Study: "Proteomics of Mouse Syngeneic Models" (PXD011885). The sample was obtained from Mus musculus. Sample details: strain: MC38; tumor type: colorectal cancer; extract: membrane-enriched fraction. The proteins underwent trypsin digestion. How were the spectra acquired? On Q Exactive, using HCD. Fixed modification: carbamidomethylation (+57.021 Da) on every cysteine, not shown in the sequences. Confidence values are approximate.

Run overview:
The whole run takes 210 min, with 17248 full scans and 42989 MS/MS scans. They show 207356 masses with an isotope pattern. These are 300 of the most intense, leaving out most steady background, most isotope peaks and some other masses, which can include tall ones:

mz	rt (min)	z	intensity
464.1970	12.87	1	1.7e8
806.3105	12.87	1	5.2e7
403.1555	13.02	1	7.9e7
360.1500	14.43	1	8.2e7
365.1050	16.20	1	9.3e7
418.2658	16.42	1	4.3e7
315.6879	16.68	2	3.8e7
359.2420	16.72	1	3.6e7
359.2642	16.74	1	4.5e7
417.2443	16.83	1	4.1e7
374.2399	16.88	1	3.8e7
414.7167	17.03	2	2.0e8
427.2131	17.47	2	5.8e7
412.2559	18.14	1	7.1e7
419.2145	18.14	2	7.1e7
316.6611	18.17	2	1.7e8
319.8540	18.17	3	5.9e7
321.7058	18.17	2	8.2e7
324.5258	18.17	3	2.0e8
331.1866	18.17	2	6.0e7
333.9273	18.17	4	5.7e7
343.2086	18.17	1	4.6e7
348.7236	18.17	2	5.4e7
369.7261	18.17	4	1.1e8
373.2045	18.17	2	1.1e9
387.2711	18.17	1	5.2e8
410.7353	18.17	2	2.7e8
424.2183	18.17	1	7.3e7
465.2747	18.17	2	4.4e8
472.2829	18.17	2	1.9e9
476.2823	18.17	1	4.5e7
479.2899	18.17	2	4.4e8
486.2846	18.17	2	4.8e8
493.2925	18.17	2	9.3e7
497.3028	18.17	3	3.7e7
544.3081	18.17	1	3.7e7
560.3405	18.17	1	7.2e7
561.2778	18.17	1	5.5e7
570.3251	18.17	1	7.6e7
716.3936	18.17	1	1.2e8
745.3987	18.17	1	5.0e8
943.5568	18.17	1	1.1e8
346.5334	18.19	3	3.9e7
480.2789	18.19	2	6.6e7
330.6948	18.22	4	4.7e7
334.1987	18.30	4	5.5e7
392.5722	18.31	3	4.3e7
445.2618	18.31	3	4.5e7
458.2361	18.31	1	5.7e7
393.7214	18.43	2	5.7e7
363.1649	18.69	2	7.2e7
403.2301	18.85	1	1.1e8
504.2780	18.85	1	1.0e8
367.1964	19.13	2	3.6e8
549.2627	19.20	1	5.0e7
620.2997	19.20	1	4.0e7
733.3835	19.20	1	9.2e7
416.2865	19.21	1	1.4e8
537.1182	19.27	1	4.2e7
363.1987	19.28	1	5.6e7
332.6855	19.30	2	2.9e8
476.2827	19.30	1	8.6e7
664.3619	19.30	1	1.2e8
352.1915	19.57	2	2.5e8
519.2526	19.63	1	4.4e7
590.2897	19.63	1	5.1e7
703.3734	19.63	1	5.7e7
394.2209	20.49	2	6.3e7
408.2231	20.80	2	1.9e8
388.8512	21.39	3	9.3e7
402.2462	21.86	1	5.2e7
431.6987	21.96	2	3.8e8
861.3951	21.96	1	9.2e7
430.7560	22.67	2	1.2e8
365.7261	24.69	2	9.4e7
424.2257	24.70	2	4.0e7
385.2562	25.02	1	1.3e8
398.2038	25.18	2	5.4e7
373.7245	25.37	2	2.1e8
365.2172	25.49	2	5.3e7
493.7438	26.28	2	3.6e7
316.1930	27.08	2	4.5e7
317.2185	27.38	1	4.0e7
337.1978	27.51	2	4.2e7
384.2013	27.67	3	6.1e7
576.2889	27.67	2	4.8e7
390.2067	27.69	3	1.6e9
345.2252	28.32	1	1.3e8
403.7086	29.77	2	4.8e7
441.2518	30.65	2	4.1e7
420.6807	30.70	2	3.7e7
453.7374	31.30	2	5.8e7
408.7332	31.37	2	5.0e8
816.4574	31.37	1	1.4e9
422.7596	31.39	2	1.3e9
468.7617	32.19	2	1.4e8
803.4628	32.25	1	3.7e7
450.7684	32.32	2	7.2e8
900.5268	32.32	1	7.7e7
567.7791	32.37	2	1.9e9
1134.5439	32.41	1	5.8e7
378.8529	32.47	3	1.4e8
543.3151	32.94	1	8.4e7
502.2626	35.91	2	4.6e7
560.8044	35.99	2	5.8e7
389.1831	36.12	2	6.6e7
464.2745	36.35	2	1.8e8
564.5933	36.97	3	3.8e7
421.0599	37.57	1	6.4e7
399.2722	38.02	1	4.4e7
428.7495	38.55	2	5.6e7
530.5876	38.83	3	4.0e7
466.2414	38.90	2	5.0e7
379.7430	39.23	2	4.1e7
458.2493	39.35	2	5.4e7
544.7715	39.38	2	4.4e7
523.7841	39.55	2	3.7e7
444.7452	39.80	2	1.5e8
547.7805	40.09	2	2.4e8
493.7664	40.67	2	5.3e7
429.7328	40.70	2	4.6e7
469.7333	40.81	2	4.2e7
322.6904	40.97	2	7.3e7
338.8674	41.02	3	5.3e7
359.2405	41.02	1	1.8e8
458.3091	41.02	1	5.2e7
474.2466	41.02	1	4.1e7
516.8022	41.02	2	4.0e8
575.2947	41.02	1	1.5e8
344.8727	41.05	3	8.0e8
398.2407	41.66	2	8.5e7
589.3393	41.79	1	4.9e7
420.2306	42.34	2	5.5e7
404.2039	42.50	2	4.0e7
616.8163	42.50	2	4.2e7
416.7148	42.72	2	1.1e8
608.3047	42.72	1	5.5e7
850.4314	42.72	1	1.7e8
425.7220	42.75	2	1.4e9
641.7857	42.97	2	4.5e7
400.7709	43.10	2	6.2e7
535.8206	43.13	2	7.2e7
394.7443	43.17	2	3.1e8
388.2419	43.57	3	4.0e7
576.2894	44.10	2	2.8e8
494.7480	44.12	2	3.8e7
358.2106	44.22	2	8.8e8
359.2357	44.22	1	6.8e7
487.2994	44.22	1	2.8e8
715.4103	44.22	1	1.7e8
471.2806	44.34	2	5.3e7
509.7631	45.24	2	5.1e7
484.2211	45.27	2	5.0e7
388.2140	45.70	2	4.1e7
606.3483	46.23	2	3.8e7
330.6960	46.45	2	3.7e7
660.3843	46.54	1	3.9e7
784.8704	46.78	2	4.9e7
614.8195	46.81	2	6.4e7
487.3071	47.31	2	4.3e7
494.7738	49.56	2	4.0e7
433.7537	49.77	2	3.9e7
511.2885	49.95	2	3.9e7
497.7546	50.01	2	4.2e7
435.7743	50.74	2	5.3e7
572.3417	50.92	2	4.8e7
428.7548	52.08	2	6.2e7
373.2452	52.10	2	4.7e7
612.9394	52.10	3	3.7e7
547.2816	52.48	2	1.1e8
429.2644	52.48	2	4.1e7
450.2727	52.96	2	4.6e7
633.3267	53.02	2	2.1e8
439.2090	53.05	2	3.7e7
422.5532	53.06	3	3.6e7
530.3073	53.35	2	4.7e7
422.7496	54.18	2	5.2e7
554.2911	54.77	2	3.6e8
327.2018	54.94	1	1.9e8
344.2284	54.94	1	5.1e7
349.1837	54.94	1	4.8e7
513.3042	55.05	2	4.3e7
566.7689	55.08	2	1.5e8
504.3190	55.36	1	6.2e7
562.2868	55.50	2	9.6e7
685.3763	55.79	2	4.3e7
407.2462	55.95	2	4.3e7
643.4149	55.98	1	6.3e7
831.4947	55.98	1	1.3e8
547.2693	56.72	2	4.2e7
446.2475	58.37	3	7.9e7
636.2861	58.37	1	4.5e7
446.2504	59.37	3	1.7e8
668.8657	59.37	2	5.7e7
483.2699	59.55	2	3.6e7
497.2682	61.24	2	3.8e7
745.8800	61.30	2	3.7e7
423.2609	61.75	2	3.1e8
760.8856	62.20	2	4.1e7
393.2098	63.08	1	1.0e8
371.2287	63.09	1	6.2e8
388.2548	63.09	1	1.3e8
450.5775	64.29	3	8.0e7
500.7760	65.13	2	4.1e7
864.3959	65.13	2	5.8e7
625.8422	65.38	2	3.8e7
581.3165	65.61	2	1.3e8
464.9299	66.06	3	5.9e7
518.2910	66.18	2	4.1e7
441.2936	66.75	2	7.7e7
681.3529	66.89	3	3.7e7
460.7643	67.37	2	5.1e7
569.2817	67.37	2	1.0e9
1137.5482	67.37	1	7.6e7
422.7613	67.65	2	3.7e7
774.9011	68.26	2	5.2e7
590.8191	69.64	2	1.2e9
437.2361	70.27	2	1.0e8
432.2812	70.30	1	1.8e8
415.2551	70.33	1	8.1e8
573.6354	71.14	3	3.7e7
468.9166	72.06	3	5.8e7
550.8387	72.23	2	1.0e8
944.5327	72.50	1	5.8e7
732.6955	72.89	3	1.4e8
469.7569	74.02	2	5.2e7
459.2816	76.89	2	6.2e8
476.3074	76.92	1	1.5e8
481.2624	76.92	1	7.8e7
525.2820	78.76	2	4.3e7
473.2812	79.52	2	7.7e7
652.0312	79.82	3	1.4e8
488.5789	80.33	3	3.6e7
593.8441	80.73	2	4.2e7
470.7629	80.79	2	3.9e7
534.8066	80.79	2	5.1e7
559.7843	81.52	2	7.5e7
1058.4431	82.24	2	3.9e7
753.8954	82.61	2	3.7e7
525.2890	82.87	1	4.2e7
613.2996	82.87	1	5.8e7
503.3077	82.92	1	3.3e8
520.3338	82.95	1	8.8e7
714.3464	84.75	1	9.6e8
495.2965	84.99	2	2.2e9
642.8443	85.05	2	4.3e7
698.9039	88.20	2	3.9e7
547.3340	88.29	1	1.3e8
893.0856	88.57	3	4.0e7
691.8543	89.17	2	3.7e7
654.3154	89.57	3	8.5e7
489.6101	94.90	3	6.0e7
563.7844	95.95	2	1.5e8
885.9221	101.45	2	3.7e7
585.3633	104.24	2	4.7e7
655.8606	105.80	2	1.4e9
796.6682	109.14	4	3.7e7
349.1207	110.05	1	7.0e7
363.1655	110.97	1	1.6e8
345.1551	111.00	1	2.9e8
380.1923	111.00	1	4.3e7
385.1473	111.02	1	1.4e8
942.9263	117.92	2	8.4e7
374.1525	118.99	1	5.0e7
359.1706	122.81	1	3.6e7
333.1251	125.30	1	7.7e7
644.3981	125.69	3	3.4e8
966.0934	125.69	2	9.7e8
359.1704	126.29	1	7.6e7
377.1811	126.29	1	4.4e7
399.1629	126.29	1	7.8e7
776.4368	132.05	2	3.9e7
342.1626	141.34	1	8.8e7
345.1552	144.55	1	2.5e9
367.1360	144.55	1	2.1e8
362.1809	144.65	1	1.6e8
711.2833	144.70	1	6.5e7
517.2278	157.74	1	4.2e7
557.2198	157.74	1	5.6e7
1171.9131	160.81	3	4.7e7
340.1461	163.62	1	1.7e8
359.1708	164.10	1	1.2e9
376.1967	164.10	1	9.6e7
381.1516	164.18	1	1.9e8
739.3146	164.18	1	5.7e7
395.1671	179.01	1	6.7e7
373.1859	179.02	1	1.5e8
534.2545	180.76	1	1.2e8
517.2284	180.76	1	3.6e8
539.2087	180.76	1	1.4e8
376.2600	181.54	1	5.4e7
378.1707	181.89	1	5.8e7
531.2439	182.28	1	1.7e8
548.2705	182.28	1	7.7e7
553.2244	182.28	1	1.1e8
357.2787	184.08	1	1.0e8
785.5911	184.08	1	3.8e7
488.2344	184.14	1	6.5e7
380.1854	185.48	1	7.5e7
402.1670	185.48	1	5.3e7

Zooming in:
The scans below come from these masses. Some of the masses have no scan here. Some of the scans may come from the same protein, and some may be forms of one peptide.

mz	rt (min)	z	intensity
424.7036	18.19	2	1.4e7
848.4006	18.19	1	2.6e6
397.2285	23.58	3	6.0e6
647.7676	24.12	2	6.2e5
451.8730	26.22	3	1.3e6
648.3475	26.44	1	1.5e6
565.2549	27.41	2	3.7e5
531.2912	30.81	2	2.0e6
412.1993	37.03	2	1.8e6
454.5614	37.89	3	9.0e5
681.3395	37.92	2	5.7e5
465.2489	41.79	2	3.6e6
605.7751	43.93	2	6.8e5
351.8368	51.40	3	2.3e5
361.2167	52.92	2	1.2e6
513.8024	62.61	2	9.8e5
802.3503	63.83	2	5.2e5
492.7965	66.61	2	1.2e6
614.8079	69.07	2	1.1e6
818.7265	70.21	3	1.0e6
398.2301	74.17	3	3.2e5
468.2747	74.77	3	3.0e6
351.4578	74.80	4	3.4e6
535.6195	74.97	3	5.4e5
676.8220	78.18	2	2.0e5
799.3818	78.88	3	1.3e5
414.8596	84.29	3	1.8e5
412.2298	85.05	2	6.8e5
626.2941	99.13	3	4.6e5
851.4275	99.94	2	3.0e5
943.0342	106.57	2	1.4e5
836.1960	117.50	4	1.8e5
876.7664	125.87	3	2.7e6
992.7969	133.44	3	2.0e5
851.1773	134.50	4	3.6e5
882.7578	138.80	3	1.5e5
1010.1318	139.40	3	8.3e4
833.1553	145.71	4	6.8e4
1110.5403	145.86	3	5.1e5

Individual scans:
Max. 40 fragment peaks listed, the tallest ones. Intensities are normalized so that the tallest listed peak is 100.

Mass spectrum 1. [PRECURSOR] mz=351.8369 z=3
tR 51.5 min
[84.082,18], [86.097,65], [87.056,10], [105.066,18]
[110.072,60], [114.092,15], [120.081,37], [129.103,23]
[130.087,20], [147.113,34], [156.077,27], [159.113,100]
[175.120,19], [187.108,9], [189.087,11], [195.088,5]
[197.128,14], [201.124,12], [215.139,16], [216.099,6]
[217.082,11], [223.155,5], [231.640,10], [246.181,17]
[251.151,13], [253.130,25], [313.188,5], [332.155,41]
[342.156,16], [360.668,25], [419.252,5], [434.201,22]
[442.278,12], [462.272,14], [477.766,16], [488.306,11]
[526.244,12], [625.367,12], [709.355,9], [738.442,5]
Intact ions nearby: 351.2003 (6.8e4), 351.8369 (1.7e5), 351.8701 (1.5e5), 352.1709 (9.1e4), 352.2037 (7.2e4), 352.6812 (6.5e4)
Peptide: SVFGHICPH
Certainty: confident, 99%
Source protein: Myb-binding protein 1A (Mybbp1a, Q7TPV4)
Explained peaks: 159.11 is a2; 86.10 is immonium L/I; 110.07 is immonium H; 332.16 is y5²⁺; 120.08 is immonium F; 156.08 is y1; 253.13 is y2; 360.67 is y6²⁺; 434.20 is y7²⁺; 342.16 is FGH internal; 251.15 is HI internal; 526.24 is y4; 187.11 is b2; 223.16 is HI-CO internal; 195.09 is GH internal

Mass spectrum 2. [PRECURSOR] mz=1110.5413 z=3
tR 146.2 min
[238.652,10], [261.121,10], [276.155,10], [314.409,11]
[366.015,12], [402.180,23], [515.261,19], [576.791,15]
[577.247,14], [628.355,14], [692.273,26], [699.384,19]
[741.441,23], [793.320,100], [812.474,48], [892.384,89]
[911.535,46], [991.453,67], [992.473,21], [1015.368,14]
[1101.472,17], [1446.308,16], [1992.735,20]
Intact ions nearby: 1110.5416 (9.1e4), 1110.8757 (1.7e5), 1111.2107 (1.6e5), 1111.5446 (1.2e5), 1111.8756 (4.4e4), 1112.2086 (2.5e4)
Peptide: CLQLILAVLSPVTNEDEDDNVVVTDDADEK
Certainty: probable, 90%
Source protein: Myb-binding protein 1A (Mybbp1a, Q7TPV4)
Explained peaks: 793.32 is y7; 892.38 is y8; 991.45 is y9; 812.47 is b7; 911.54 is b8; 692.27 is y6; 741.44 is b6; 402.18 is b3; 515.26 is b4; 1101.47 is y20-NH3²⁺; 628.36 is b5; 577.25 is y5; 276.16 is y2

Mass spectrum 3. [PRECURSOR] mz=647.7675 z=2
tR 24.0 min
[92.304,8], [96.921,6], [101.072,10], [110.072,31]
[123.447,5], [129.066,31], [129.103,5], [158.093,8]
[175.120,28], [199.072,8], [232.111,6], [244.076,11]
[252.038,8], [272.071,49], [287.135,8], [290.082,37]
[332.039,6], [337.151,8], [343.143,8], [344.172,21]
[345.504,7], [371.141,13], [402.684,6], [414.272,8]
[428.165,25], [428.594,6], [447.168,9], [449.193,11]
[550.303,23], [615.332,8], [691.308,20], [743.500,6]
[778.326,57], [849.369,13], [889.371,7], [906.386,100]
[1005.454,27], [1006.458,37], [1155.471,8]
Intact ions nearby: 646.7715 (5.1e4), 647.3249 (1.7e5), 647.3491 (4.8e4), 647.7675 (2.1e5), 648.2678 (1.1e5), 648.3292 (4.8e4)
Peptide: ECVGASNQNCR
Certainty: confident, 99%
Source protein: Acetyl-coenzyme A transporter 1 (Slc33a1, Q99J27)
Explained peaks: 906.39 is y8; 778.33 is y6; 272.07 is b2-H2O; 290.08 is b2; 129.07 is GA internal; 175.12 is y1; 1005.45 is y9; 428.17 is b4-H2O; 691.31 is y5; 849.37 is y7; 371.14 is b3-H2O; 449.19 is y3; 101.07 is immonium Q; 158.09 is y1-NH3; 889.37 is y8-NH3

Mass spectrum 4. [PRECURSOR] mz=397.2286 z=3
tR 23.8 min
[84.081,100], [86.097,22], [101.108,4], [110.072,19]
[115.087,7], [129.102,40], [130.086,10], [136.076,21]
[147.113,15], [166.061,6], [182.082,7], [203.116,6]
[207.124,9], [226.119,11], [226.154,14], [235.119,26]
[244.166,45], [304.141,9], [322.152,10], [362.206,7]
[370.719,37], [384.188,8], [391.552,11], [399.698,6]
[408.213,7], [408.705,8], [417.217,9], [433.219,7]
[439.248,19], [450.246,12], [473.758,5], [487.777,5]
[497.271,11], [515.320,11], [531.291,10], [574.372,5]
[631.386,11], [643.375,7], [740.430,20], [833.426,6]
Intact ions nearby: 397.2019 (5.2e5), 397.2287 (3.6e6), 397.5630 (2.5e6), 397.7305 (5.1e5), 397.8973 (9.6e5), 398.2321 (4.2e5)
Peptide: KSPHPQSALPK
Certainty: confident, 99%
Source protein: Myb-binding protein 1A (Mybbp1a, Q7TPV4)
Explained peaks: 84.08 is immonium K-NH3; 244.17 is y2; 129.10 is y1-H2O; 370.72 is y7²⁺; 235.12 is PH internal; 86.10 is immonium L/I; 740.43 is y7; 110.07 is immonium H; 439.25 is y8²⁺; 147.11 is y1; 226.15 is y2-H2O; 450.25 is b4; 515.32 is y5; 391.55 is precursor-NH3³⁺; 226.12 is PQ internal; 497.27 is PQSAL internal; 322.15 is SPH internal; 130.09 is y1-NH3; 531.29 is y10²⁺; 417.22 is b8²⁺; 207.12 is PH-CO internal; 304.14 is SPH-H2O internal; 384.19 is PQSA internal; 408.71 is b8-NH3²⁺; 643.38 is y6; 362.21 is y7-NH3²⁺; 408.21 is b8-H2O²⁺; 433.22 is b4-NH3; 833.43 is b8; 487.78 is y9²⁺; 473.76 is b9²⁺; 101.11 is a1

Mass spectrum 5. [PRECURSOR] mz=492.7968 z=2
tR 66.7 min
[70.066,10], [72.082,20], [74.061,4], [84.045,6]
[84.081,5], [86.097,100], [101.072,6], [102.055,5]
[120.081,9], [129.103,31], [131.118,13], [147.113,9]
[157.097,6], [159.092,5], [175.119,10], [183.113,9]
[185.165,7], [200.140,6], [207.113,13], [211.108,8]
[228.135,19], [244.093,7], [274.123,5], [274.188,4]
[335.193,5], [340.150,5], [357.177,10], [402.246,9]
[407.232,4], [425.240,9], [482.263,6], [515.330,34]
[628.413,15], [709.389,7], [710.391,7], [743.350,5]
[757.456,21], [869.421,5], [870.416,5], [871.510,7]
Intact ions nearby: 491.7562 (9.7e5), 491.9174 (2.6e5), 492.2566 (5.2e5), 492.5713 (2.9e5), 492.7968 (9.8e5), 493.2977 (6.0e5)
Peptide: LNEILQVR
Certainty: confident, 99%
Source protein: Eukaryotic translation initiation factor 3 subunit C (Eif3c, Q8R1B4)
Explained peaks: 86.10 is immonium L/I; 515.33 is y4; 757.46 is y6; 72.08 is immonium V; 228.14 is b2; 628.41 is y5; 357.18 is b3; 175.12 is y1; 402.25 is y3; 211.11 is b2-NH3; 244.09 is NE internal; 84.05 is immonium E-H2O; 101.07 is immonium Q; 200.14 is a2; 102.06 is immonium E; 340.15 is b3-NH3; 274.19 is y2

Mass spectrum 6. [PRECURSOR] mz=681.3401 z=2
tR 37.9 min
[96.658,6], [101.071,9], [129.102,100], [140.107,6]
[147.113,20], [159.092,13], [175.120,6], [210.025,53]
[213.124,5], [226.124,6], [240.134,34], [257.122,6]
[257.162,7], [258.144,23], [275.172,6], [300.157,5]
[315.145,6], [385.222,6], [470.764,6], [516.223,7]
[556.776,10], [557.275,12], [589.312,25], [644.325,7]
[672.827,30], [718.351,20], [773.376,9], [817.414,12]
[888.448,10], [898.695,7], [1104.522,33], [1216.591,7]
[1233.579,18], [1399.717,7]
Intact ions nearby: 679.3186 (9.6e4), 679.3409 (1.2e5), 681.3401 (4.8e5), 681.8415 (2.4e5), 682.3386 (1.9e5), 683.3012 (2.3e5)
Peptide: KESEAVEWQQK
Certainty: confident, 99%
Source protein: Moesin (Msn, P26041)
Explained peaks: 129.10 is y1-H2O; 240.13 is b2-H2O; 1104.52 is y9; 672.83 is precursor-NH3²⁺; 589.31 is y4; 258.14 is b2; 718.35 is y5; 147.11 is y1; 1233.58 is y10; 159.09 is immonium W; 817.41 is y6; 888.45 is y7; 101.07 is immonium Q; 773.38 is b7; 257.16 is y2-H2O; 644.33 is b6; 315.15 is WQ internal; 275.17 is y2; 257.12 is QQ internal; 385.22 is y3-H2O; 300.16 is EAV internal

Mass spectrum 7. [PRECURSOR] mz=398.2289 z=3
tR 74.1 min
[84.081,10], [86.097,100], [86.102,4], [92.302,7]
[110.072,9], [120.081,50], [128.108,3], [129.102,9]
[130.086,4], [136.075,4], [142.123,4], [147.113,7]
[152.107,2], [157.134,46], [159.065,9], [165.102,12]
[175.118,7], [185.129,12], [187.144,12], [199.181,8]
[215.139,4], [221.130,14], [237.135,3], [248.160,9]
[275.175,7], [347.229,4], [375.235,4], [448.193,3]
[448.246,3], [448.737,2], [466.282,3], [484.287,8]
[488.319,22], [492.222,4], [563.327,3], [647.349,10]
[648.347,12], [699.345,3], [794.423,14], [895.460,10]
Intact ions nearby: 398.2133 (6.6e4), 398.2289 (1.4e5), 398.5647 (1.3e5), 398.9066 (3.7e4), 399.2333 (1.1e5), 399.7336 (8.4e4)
Peptide: ALLTFYHVTK
Certainty: confident, 99%
Source protein: Importin-11 (Ipo11, Q8K2V6)
Explained peaks: 86.10 is immonium L/I; 120.08 is immonium F; 157.13 is a2; 794.42 is y6; 185.13 is b2; 187.14 is LT-CO internal; 895.46 is y7; 647.35 is y5; 84.08 is immonium K-NH3; 110.07 is immonium H; 129.10 is y1-H2O; 248.16 is y2; 484.29 is y4; 147.11 is y1; 136.08 is immonium Y; 130.09 is y1-NH3; 347.23 is y3; 215.14 is LT internal; 466.28 is y4-H2O; 237.14 is HV internal

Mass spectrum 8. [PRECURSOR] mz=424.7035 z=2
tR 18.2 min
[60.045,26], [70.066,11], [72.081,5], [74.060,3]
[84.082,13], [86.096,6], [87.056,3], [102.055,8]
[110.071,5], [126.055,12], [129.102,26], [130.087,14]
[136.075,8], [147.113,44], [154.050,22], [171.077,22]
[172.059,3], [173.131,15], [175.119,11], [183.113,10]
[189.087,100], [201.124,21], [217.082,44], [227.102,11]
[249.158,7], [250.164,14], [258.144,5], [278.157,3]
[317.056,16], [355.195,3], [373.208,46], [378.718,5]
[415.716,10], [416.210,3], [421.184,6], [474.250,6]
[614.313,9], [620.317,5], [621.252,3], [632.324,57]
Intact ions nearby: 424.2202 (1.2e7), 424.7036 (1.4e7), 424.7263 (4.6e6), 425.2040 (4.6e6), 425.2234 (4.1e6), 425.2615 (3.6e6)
Peptide: SEGTTPEK
Certainty: confident, 99%
Source protein: Myb-binding protein 1A (Mybbp1a, Q7TPV4)
Explained peaks: 189.09 is a2; 632.32 is y6; 373.21 is y3; 147.11 is y1; 217.08 is b2; 129.10 is y1-H2O; 60.05 is a1; 130.09 is y1-NH3; 84.08 is immonium K-NH3; 70.07 is immonium P; 227.10 is PE internal; 614.31 is y6-H2O; 102.06 is immonium E; 258.14 is y2-H2O; 74.06 is immonium T; 355.20 is y3-H2O

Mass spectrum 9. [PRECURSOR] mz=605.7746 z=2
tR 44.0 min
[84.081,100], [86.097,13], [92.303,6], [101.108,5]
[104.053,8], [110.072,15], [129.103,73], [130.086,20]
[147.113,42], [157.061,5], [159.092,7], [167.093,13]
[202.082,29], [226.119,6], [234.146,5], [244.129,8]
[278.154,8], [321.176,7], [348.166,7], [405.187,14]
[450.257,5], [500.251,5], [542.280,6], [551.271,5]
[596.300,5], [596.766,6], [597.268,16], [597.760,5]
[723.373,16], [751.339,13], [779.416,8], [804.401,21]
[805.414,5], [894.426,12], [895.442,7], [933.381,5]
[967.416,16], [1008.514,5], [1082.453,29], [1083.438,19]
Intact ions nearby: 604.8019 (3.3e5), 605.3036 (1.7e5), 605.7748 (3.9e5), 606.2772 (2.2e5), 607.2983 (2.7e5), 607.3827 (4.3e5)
Peptide: KDSEAESWMK
Certainty: confident, 99%
Source protein: Protein O-mannosyl-transferase TMTC3 (Tmtc3, Q8BRH0)
Explained peaks: 84.08 is immonium K-NH3; 129.10 is y1-H2O; 147.11 is y1; 1082.45 is y9; 130.09 is y1-NH3; 967.42 is y8; 597.27 is precursor-NH3²⁺; 751.34 is y6; 244.13 is b2; 278.15 is y2; 104.05 is immonium M; 159.09 is immonium W; 226.12 is b2-H2O; 596.77 is precursor-H2O²⁺; 933.38 is b8; 551.27 is y4; 101.11 is a1

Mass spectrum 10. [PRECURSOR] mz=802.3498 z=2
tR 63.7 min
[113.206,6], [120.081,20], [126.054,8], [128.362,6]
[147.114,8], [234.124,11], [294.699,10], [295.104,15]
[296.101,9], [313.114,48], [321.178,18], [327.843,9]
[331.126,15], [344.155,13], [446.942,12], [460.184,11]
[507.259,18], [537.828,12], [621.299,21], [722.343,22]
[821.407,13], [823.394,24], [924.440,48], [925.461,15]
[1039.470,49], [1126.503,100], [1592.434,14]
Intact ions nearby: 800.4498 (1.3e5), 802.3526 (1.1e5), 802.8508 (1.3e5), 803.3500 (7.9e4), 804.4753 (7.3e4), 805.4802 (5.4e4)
Peptide: ESNFSDTTTNWSSK
Certainty: confident, 99%
Source protein: G-protein coupled receptor-associated protein LMBRD2 (Lmbrd2, Q8C561)
Explained peaks: 1126.50 is y10; 1039.47 is y9; 313.11 is b3-H2O; 924.44 is y8; 823.39 is y7; 722.34 is y6; 621.30 is y5; 120.08 is immonium F; 507.26 is y4; 321.18 is y3; 331.13 is b3; 460.18 is b4-H2O; 147.11 is y1

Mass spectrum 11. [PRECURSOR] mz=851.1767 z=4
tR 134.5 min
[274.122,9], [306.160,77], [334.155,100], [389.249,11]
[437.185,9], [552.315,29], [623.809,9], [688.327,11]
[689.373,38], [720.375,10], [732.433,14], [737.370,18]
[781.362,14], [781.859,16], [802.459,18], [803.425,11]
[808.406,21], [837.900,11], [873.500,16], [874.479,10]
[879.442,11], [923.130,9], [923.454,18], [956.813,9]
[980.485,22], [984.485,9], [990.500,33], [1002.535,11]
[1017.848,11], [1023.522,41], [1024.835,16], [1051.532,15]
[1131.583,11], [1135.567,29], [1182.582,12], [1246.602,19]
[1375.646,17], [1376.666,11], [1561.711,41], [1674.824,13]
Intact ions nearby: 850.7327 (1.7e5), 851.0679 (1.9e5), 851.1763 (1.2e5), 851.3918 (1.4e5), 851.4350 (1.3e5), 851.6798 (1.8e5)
Peptide: FWVTTFVNHPQVSALLGEEDEEALHYLTR
Certainty: confident, 99%
Source protein: Protein SET (Set, Q9EQU5)
Explained peaks: 334.16 is b2; 306.16 is a2; 1561.71 is y13; 1023.52 is y27³⁺; 689.37 is y5; 990.50 is y26³⁺; 1135.57 is y20²⁺; 552.32 is y4; 1246.60 is y10; 802.46 is y6; 1375.65 is y11; 873.50 is y7; 781.86 is y13²⁺ 13C; 781.36 is y13²⁺; 1674.82 is y14; 1131.58 is y9; 688.33 is y11²⁺; 1002.54 is y8; 389.25 is y3; 837.90 is y14²⁺; 956.81 is y25³⁺; 923.13 is y24³⁺; 623.81 is y10²⁺

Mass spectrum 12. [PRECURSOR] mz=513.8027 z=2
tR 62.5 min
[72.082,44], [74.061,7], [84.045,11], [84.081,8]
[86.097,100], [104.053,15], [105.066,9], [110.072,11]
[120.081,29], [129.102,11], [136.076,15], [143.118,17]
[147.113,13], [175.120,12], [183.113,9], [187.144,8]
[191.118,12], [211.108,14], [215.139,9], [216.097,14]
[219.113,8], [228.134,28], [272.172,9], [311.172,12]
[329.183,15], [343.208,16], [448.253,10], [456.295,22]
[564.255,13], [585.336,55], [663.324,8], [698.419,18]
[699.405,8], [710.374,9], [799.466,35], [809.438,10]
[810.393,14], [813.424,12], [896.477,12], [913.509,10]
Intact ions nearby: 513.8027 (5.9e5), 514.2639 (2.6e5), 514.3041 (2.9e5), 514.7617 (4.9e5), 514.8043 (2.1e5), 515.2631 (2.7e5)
Peptide: INTIEIAPR
Certainty: confident, 99%
Source protein: Large ribosomal subunit protein bL21m (Mrpl21, Q9D1N9)
Explained peaks: 86.10 is immonium L/I; 585.34 is y5; 799.47 is y7; 228.13 is b2; 456.30 is y4; 698.42 is y6; 343.21 is y3; 329.18 is b3; 216.10 is NT internal; 211.11 is b2-NH3; 175.12 is y1; 311.17 is b3-H2O; 896.48 is y8-NH3; 84.05 is immonium E-H2O; 913.51 is y8; 448.25 is y8-H2O²⁺; 272.17 is y2; 215.14 is TI internal; 187.14 is TI-CO internal; 74.06 is immonium T

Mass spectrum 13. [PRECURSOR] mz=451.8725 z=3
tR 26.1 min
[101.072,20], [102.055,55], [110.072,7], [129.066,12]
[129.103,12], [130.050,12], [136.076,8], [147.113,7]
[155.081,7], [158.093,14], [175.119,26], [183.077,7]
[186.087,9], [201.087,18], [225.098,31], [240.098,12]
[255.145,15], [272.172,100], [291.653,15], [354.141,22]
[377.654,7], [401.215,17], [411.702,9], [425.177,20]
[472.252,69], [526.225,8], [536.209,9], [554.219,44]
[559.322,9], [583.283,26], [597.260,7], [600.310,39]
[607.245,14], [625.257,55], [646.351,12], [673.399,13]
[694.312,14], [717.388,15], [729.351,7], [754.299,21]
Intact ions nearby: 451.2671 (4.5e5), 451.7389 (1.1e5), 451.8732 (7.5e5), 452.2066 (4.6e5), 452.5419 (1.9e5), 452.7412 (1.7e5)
Peptide: SHEAEAEQAEPR
Certainty: confident, 99%
Source protein: Protein MANBAL (Manbal, Q9D8X0)
Explained peaks: 272.17 is y2; 472.25 is y4; 102.06 is immonium E; 625.26 is b6; 554.22 is b5; 600.31 is y5; 225.10 is b2; 175.12 is y1; 583.28 is y5-NH3; 354.14 is b3; 754.30 is b7; 425.18 is b4; 101.07 is immonium Q; 201.09 is EA internal; 401.22 is y3; 291.65 is y5-H2O²⁺; 255.15 is y2-NH3; 158.09 is y1-NH3; 607.25 is b6-H2O; 536.21 is b5-H2O; 526.23 is a5; 377.65 is b7²⁺; 183.08 is EA-H2O internal; 597.26 is a6; 110.07 is immonium H; 729.35 is y6

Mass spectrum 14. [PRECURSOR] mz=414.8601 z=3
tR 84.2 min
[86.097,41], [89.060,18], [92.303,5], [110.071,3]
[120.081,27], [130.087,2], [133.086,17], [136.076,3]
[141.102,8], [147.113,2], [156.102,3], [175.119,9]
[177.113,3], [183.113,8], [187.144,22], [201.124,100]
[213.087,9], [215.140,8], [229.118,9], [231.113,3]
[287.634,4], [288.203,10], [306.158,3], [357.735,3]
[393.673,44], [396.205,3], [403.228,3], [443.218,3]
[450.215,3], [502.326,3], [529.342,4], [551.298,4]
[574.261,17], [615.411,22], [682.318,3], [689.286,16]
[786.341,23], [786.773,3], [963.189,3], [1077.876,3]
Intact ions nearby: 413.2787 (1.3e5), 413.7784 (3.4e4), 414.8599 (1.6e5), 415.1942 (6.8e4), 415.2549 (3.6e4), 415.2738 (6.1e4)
Peptide: DLDLPDMHMR
Certainty: confident, 99%
Source protein: Polyhomeotic-like protein 2 (Phc2, Q9QWH1)
Explained peaks: 201.12 is a2; 393.67 is y6²⁺; 86.10 is immonium L/I; 786.34 is y6; 574.26 is y4; 689.29 is y5; 213.09 is PD internal; 229.12 is b2; 175.12 is y1; 287.63 is y4²⁺; 443.22 is y3; 110.07 is immonium H; 306.16 is y2; 450.22 is y7²⁺

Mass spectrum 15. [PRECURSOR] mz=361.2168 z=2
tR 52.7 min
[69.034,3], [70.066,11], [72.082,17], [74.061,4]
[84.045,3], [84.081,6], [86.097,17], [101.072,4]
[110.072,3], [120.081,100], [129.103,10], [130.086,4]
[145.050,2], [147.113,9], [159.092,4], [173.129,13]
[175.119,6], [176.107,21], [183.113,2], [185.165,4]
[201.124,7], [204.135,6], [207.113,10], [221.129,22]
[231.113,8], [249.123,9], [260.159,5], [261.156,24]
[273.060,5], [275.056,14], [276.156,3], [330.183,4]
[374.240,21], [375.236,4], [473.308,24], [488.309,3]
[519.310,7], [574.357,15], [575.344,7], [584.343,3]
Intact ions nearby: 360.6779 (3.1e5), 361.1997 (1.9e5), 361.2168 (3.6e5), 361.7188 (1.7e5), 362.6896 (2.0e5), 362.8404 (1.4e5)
Peptide: FTVLGGK
Certainty: confident, 99%
Source protein: ATP-dependent zinc metalloprotease YME1L1 (Yme1l1, O88967)
Explained peaks: 120.08 is immonium F; 473.31 is y5; 261.16 is y3; 221.13 is a2; 374.24 is y4; 86.10 is immonium L/I; 72.08 is immonium V; 574.36 is y6; 173.13 is TV-CO internal; 129.10 is y1-H2O; 147.11 is y1; 249.12 is b2; 231.11 is b2-H2O; 201.12 is TV internal; 84.08 is immonium K-NH3; 204.14 is y2; 130.09 is y1-NH3; 74.06 is immonium T; 330.18 is b3-H2O; 183.11 is TV-H2O internal

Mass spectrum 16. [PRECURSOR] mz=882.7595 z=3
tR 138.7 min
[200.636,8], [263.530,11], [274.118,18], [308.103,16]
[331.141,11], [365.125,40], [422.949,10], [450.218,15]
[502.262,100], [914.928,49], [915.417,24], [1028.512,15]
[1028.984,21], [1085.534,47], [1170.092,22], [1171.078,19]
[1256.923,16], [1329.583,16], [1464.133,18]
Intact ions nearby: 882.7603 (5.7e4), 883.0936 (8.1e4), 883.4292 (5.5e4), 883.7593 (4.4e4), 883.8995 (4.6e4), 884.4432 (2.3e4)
Peptide: FCGIINISVEALHDVMTEDPETR
Certainty: possible, 60%
Source protein: Importin-11 (Ipo11, Q8K2V6), if the peptide is right
Explained peaks: 502.26 is y4; 914.93 is y16²⁺; 365.13 is b3; 1170.09 is y21²⁺; 1329.58 is y11; 308.10 is b2

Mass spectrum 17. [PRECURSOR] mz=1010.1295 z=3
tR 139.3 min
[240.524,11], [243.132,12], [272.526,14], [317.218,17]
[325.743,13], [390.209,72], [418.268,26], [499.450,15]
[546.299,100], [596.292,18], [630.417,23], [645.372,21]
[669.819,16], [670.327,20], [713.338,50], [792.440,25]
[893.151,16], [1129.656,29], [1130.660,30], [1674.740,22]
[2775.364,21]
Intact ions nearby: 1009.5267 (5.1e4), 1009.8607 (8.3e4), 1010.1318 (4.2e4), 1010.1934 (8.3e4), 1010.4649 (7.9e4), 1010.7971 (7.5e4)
Peptide: AVAGEADVPFYYASGSEFDEMFVGVGASR
Certainty: possible, 60%
Source protein: ATP-dependent zinc metalloprotease YME1L1 (Yme1l1, O88967), if the peptide is right
Explained peaks: 546.30 is y6; 390.21 is y4; 713.34 is b8; 792.44 is y8; 1674.74 is y16; 645.37 is y7

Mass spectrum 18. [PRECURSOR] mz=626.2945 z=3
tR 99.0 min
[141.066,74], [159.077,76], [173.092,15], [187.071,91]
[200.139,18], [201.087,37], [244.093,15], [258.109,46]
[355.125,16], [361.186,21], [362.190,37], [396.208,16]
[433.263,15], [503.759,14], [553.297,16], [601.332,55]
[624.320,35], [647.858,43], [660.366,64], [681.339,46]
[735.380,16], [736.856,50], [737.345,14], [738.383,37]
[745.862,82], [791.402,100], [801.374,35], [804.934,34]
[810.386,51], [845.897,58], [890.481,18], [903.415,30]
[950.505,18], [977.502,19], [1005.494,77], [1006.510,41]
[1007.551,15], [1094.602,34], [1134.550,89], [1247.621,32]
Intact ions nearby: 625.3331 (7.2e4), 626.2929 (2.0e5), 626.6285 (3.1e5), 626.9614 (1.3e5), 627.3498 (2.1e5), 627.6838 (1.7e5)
Peptide: ADAEENLEDVMEEVRK
Certainty: confident, 99%
Source protein: G-protein coupled receptor-associated protein LMBRD2 (Lmbrd2, Q8C561)
Explained peaks: 791.40 is y6; 187.07 is b2; 1134.55 is y9; 745.86 is y12²⁺; 1005.49 is y8; 159.08 is a2; 660.37 is y5; 845.90 is y14²⁺; 810.39 is y13²⁺; 736.86 is y12-H2O²⁺; 258.11 is b3; 681.34 is y11²⁺; 201.09 is AE internal; 624.32 is y10²⁺; 801.37 is y13-H2O²⁺; 1247.62 is y10; 903.42 is y15²⁺; 890.48 is y7; 396.21 is y6²⁺; 244.09 is EN internal; 173.09 is AE-CO internal; 737.35 is y12-NH3²⁺

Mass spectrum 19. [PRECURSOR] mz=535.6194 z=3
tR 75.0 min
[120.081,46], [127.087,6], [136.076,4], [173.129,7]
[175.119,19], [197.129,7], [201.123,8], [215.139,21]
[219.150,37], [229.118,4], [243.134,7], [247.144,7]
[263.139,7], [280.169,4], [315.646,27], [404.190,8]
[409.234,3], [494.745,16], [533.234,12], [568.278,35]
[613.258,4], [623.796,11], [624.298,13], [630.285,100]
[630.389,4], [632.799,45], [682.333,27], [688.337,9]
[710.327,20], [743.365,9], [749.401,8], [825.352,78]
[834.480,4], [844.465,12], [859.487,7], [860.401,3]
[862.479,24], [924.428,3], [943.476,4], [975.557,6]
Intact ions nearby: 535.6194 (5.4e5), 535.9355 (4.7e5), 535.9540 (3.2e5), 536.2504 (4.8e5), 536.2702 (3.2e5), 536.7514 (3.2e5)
Peptide: GPTLGHVSLLPENDR
Certainty: confident, 99%
Source protein: ATP-dependent zinc metalloprotease YME1L1 (Yme1l1, O88967)
Explained peaks: 630.29 is y5; 315.65 is y5²⁺; 862.48 is b9; 175.12 is y1; 844.47 is b9-H2O; 533.23 is y4; 743.37 is y6; 404.19 is y3; 749.40 is b8; 975.56 is b10; 127.09 is a2; 943.48 is y8; 834.48 is a9; 613.26 is y5-NH3

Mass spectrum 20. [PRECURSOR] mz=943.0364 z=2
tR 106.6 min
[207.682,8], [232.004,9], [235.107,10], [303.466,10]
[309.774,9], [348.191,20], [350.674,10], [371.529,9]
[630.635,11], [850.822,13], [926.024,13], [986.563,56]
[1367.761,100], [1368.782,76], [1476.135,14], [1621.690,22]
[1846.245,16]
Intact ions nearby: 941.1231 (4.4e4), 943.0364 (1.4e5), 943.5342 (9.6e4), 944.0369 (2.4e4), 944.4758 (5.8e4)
Peptide: SFIVAPGQVPTNTATLLR
Certainty: possible, 60%
Source protein: Shugoshin 1 (Sgo1, Q9CXH7), if the peptide is right
Explained peaks: 1367.76 is y13; 986.56 is y9; 348.19 is b3; 235.11 is b2

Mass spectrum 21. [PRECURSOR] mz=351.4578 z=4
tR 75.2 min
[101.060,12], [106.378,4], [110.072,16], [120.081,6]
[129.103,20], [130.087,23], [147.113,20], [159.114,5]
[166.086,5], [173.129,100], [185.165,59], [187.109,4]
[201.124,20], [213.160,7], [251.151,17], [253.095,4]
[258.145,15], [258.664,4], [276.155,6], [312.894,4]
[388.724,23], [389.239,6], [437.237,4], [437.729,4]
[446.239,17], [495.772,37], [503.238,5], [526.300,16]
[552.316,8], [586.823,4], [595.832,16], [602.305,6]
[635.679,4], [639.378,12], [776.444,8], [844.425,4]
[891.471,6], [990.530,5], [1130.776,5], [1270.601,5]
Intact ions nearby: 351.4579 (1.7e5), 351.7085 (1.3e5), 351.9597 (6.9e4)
Peptide: LVSLVDHLHLEK
Certainty: confident, 99%
Source protein: Myb-binding protein 1A (Mybbp1a, Q7TPV4)
Explained peaks: 173.13 is SL-CO internal; 185.17 is a2; 495.77 is y8²⁺; 130.09 is y1-NH3; 388.72 is y6²⁺; 147.11 is y1; 129.10 is y1-H2O; 201.12 is SL internal; 251.15 is HL internal; 446.24 is y7²⁺; 595.83 is y10²⁺; 526.30 is y4; 110.07 is immonium H; 258.15 is y2-H2O; 639.38 is y5; 776.44 is y6; 552.32 is y9²⁺; 213.16 is b2; 891.47 is y7; 276.16 is y2; 389.24 is y3; 159.11 is VS-CO internal; 990.53 is y8; 503.24 is DHLH internal; 253.10 is DH internal; 437.73 is y7-NH3²⁺; 187.11 is VS internal; 586.82 is y10-H2O²⁺; 437.24 is y7-H2O²⁺

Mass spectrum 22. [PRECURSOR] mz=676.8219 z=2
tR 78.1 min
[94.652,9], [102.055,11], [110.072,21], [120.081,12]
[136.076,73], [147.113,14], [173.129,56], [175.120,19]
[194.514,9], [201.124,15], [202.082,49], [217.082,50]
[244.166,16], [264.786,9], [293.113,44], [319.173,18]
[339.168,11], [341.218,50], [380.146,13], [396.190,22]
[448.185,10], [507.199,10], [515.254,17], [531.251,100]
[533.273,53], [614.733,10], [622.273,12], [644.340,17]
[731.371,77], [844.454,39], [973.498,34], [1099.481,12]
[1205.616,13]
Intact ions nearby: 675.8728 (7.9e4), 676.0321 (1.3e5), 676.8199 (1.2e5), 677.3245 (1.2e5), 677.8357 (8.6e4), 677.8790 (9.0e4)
Peptide: SEYELSIPDSGR
Certainty: confident, 99%
Source protein: Serine/threonine-protein kinase N2 (Pkn2, Q8BWW9)
Explained peaks: 531.25 is y5; 731.37 is y7; 136.08 is immonium Y; 173.13 is LS-CO internal; 217.08 is b2; 293.11 is EY internal; 844.45 is y8; 973.50 is y9; 175.12 is y1; 319.17 is y3; 644.34 is y6; 201.12 is LS internal; 380.15 is b3; 622.27 is b5; 102.06 is immonium E

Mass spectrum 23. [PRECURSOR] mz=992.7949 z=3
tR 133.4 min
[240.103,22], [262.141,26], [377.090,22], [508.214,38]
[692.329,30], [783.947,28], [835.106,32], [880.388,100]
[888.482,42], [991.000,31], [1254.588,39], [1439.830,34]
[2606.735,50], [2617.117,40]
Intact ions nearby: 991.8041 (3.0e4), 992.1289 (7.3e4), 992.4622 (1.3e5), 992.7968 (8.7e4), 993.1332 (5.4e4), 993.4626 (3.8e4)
Peptide: LLNYVNEEPQDANGYFNLGMLAMDDK picked at isotope +2
Certainty: possible, 45%
Close rivals: LLNYVNEEPQDAN(+0.98)GYFNLGMLAMDDK picked at isotope +1 [unlikely, 10%]
Deamidation and a 13C precursor both add about 1 Da.
Source protein: Protein O-mannosyl-transferase TMTC3 (Tmtc3, Q8BRH0), if the peptide is right
Explained peaks (best match): 880.39 is y8; 2617.12 is y23-NH3; 1254.59 is y11; 508.21 is y4; 692.33 is y6; 262.14 is y2

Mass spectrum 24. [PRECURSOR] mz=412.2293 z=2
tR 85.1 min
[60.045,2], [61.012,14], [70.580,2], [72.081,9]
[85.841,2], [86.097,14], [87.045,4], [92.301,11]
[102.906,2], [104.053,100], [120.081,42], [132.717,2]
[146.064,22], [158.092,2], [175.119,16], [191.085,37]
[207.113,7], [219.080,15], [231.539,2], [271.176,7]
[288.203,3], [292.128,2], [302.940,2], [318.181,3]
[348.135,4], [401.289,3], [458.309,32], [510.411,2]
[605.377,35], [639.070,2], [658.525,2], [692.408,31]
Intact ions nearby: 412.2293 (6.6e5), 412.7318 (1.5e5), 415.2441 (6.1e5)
Peptide: MSFGLLR
Certainty: confident, 99%
Source protein: Essential MCU regulator, mitochondrial (Smdt1, Q9DB10)
Explained peaks: 104.05 is immonium M; 120.08 is immonium F; 191.09 is a2; 605.38 is y5; 458.31 is y4; 692.41 is y6; 175.12 is y1; 219.08 is b2; 86.10 is immonium L/I; 271.18 is y2-NH3; 348.14 is b3-H2O; 401.29 is y3; 288.20 is y2; 318.18 is FGL internal; 60.05 is immonium S; 292.13 is SFG internal; 158.09 is y1-NH3

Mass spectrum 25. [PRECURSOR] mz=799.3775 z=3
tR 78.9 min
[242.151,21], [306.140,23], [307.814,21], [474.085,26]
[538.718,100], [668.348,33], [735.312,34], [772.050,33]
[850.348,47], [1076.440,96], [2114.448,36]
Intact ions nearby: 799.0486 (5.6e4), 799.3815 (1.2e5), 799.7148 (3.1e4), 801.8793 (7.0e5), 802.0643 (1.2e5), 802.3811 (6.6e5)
Peptide: LQELNAHIVVSDPEDSTDCPR picked at isotope +1
Certainty: unlikely, 35%
Close rivals: LQELN(+0.98)AHIVVSDPEDSTDCPR [unlikely, 25%]
Deamidation and a 13C precursor both add about 1 Da.
Source protein: Serine/threonine-protein kinase N2 (Pkn2, Q8BWW9), if the peptide is right
Explained peaks (best match): 538.72 is y9²⁺; 1076.44 is y9; 850.35 is y7; 735.31 is y6; 242.15 is b2

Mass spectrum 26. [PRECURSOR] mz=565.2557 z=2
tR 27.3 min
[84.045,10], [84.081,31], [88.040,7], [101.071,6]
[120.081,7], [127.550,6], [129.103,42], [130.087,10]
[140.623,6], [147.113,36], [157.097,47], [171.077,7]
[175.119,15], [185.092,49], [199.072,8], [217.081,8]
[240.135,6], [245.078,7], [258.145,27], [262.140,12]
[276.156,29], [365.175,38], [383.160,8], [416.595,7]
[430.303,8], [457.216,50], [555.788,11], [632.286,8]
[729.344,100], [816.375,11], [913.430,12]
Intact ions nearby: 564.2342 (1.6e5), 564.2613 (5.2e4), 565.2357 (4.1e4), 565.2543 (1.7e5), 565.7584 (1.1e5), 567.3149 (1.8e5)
Peptide: ESPSPSGPEDK
Certainty: confident, 99%
Source protein: MAP7 domain-containing protein 1 (Map7d1, A2AJI0)
Explained peaks: 729.34 is y7; 457.22 is y9²⁺; 185.09 is SP internal; 157.10 is SP-CO internal; 129.10 is y1-H2O; 365.18 is y7²⁺; 147.11 is y1; 84.08 is immonium K-NH3; 262.14 is y2; 913.43 is y9; 816.38 is y8; 84.05 is immonium E-H2O; 130.09 is y1-NH3; 199.07 is b2-H2O; 383.16 is b4-H2O; 217.08 is b2; 632.29 is y6; 245.08 is ED internal; 88.04 is immonium D

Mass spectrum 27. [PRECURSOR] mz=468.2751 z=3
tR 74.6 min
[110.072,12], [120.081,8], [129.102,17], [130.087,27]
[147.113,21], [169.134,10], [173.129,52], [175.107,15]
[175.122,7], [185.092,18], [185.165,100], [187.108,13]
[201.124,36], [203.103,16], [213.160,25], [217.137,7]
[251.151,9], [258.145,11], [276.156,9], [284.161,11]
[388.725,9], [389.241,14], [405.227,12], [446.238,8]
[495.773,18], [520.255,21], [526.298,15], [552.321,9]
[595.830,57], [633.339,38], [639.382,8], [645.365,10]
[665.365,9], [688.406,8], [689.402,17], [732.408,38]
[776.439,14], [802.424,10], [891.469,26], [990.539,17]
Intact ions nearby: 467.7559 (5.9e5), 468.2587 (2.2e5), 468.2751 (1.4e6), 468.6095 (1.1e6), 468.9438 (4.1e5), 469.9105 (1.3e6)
The same neutral mass as scan 21, in a different charge state. Shared peaks include scan 21's y5, y6, y6²⁺, y7, y7²⁺, y8, y8²⁺ and y10²⁺.
Peptide: LVSLVDHLHLEK
Certainty: confident, 99%
Source protein: Myb-binding protein 1A (Mybbp1a, Q7TPV4)
Explained peaks: 185.17 is a2; 595.83 is y10²⁺; 173.13 is SL-CO internal; 201.12 is SL internal; 130.09 is y1-NH3; 891.47 is y7; 213.16 is b2; 147.11 is y1; 495.77 is y8²⁺; 129.10 is y1-H2O; 990.54 is y8; 526.30 is y4; 776.44 is y6; 389.24 is y3; 187.11 is VS internal; 110.07 is immonium H; 258.15 is y2-H2O; 645.37 is y11²⁺; 276.16 is y2; 388.73 is y6²⁺; 251.15 is HL internal; 446.24 is y7²⁺; 639.38 is y5

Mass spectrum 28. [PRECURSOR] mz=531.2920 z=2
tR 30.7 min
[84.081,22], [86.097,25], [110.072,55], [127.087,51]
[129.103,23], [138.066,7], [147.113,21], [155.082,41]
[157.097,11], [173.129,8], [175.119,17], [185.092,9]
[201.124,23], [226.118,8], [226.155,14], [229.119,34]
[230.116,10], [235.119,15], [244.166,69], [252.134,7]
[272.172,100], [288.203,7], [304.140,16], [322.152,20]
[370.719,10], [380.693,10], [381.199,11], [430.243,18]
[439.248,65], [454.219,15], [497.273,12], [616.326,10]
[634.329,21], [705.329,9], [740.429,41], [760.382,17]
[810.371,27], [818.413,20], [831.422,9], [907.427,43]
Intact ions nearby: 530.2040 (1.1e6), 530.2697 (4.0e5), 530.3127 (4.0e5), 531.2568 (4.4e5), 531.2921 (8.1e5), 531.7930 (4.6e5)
Compared with scan 4, the neutral mass is about 128.09 Da lighter. Shared peaks include that scan's y1, y2, y7, y7²⁺ and y8²⁺. Shifted by that mass: scan 4's b4 to 322.15 (b3 here), b8 to 705.33 (b7 here).
Peptide: SPHPQSALPK
Certainty: confident, 99%
Source protein: Myb-binding protein 1A (Mybbp1a, Q7TPV4)
Explained peaks: 244.17 is y2; 439.25 is y8²⁺; 110.07 is immonium H; 740.43 is y7; 86.10 is immonium L/I; 129.10 is y1-H2O; 84.08 is immonium K-NH3; 147.11 is y1; 818.41 is b8; 322.15 is b3; 430.24 is y8-H2O²⁺; 304.14 is b3-H2O; 235.12 is PH internal; 226.16 is y2-H2O; 497.27 is PQSAL internal; 157.10 is a2; 370.72 is y7²⁺; 185.09 is b2; 705.33 is b7; 226.12 is PQ internal

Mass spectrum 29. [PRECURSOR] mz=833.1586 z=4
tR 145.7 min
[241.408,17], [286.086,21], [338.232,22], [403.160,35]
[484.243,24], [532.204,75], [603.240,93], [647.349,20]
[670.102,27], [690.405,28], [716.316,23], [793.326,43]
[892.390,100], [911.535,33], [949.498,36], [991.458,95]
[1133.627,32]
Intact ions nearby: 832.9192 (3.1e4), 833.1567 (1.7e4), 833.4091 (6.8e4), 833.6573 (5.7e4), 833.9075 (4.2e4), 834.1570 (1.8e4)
The same neutral mass as scan 2, at another charge. Shared peaks include scan 2's b8, y7, y8 and y9.
Peptide: CLQLILAVLSPVTNEDEDDNVVVTDDADEK
Certainty: possible, 60%
Source protein: Myb-binding protein 1A (Mybbp1a, Q7TPV4), if the peptide is right
Explained peaks: 892.39 is y8; 991.46 is y9; 793.33 is y7; 911.54 is b8

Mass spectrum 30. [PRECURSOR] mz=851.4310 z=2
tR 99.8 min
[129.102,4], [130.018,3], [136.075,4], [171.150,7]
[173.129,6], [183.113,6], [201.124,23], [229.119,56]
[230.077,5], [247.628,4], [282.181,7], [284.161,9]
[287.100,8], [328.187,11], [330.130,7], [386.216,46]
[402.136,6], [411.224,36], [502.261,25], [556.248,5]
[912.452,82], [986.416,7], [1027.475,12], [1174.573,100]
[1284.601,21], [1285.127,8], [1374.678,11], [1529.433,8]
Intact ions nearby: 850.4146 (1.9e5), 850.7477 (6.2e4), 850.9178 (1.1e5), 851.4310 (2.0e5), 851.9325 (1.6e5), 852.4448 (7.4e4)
Peptide: VEVTVFDPNSLDPNR
Certainty: probable, 90%
Source protein: Endoplasmic reticulum-Golgi intermediate compartment protein 3 (Ergic3, Q9CQE7)
Explained peaks: 912.45 is y8; 229.12 is b2; 386.22 is y3; 411.22 is b4-H2O; 201.12 is a2; 1027.48 is y9; 328.19 is b3; 1374.68 is y12

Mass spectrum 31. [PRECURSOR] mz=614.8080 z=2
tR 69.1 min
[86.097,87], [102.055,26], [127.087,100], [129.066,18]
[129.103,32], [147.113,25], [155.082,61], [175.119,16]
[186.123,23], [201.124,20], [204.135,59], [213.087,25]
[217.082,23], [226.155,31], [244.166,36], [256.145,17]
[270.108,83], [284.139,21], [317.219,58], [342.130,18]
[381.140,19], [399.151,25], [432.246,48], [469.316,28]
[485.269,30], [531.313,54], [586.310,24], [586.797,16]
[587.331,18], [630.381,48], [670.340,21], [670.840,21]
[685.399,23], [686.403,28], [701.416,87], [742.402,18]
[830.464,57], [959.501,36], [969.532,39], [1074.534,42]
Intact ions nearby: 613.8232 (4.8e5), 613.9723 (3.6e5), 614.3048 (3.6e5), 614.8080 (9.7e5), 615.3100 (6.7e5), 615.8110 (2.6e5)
Peptide: GPDEEAVVDLGK
Certainty: confident, 99%
Source protein: Sodium bicarbonate cotransporter 3 (Slc4a7, Q8BTY2)
Explained peaks: 127.09 is a2; 86.10 is immonium L/I; 701.42 is y7; 270.11 is b3; 155.08 is b2; 204.14 is y2; 317.22 is y3; 830.46 is y8; 531.31 is y5; 432.25 is y4; 630.38 is y6; 1074.53 is y10; 959.50 is y9; 129.10 is y1-H2O; 102.06 is immonium E; 147.11 is y1; 213.09 is PD internal; 399.15 is b4; 186.12 is y2-H2O; 381.14 is b4-H2O; 342.13 is PDE internal

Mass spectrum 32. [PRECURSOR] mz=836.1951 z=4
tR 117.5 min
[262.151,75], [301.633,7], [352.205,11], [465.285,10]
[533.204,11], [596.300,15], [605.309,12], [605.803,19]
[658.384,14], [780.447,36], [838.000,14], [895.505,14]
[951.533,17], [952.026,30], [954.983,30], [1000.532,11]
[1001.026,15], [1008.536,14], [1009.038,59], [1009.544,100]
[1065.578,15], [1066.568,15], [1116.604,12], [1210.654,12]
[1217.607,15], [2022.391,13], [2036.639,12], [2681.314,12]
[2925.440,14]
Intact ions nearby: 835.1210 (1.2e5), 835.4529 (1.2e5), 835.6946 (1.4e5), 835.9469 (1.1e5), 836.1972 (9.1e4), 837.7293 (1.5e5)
Peptide: unknown

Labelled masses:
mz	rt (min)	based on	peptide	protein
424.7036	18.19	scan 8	SEGTTPEK	Mybbp1a
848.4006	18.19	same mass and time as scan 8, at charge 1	SEGTTPEK	Mybbp1a
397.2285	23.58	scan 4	KSPHPQSALPK	Mybbp1a
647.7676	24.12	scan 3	ECVGASNQNCR	Slc33a1
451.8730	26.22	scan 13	SHEAEAEQAEPR	Manbal
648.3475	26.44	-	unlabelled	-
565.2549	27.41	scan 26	ESPSPSGPEDK	Map7d1
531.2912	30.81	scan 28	SPHPQSALPK	Mybbp1a
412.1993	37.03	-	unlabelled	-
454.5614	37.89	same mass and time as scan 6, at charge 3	KESEAVEWQQK	Msn
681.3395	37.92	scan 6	KESEAVEWQQK	Msn
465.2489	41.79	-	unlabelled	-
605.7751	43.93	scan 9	KDSEAESWMK	Tmtc3
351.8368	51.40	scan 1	SVFGHICPH	Mybbp1a
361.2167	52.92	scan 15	FTVLGGK	Yme1l1
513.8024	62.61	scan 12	INTIEIAPR	Mrpl21
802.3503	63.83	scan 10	ESNFSDTTTNWSSK	Lmbrd2
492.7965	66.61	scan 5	LNEILQVR	Eif3c
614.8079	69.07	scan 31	GPDEEAVVDLGK	Slc4a7
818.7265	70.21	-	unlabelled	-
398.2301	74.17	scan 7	ALLTFYHVTK	Ipo11
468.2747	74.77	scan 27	LVSLVDHLHLEK	Mybbp1a
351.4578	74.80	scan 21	LVSLVDHLHLEK	Mybbp1a
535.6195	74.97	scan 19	GPTLGHVSLLPENDR	Yme1l1
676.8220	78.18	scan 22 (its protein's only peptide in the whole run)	SEYELSIPDSGR	Pkn2 (rests on one peptide)
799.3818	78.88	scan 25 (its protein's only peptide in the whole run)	LQELNAHIVVSDPEDSTDCPR picked at isotope +1 (only a guess)	Pkn2, if the peptide is right (rests on one peptide)
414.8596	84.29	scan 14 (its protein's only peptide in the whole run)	DLDLPDMHMR	Phc2 (rests on one peptide)
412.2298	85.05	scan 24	MSFGLLR	Smdt1
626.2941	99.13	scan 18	ADAEENLEDVMEEVRK	Lmbrd2
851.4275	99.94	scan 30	VEVTVFDPNSLDPNR	Ergic3
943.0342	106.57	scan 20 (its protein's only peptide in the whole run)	SFIVAPGQVPTNTATLLR (uncertain)	Sgo1, if the peptide is right (rests on one peptide)
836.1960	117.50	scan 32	unlabelled	-
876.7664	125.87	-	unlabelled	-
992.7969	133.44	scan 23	LLNYVNEEPQDANGYFNLGMLAMDDK picked at isotope +2 (only a guess)	Tmtc3, if the peptide is right
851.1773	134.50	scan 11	FWVTTFVNHPQVSALLGEEDEEALHYLTR	Set
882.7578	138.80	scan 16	FCGIINISVEALHDVMTEDPETR (uncertain)	Ipo11, if the peptide is right
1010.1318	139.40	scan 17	AVAGEADVPFYYASGSEFDEMFVGVGASR (uncertain)	Yme1l1, if the peptide is right
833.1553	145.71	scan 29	CLQLILAVLSPVTNEDEDDNVVVTDDADEK (uncertain)	Mybbp1a, if the peptide is right
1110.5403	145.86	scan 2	CLQLILAVLSPVTNEDEDDNVVVTDDADEK	Mybbp1a

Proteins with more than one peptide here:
- Scans 1, 2, 4, 8, 21, 27 and 28: 6 peptides of Myb-binding protein 1A (Mybbp1a, Q7TPV4). These scans cover residues 454-465, 670-678, 683-712, 1187-1194 and 1302-1312 of its 1344 residues. Scan 29 may belong here too.
- Scans 10 and 18: 2 peptides of G-protein coupled receptor-associated protein LMBRD2 (Lmbrd2, Q8C561). These scans cover residues 238-253 and 622-635 of its 694 residues.
- Scans 15 and 19: 2 peptides of ATP-dependent zinc metalloprotease YME1L1 (Yme1l1, O88967). These scans cover residues 306-312 and 567-581 of its 715 residues. Scan 17 may belong here too.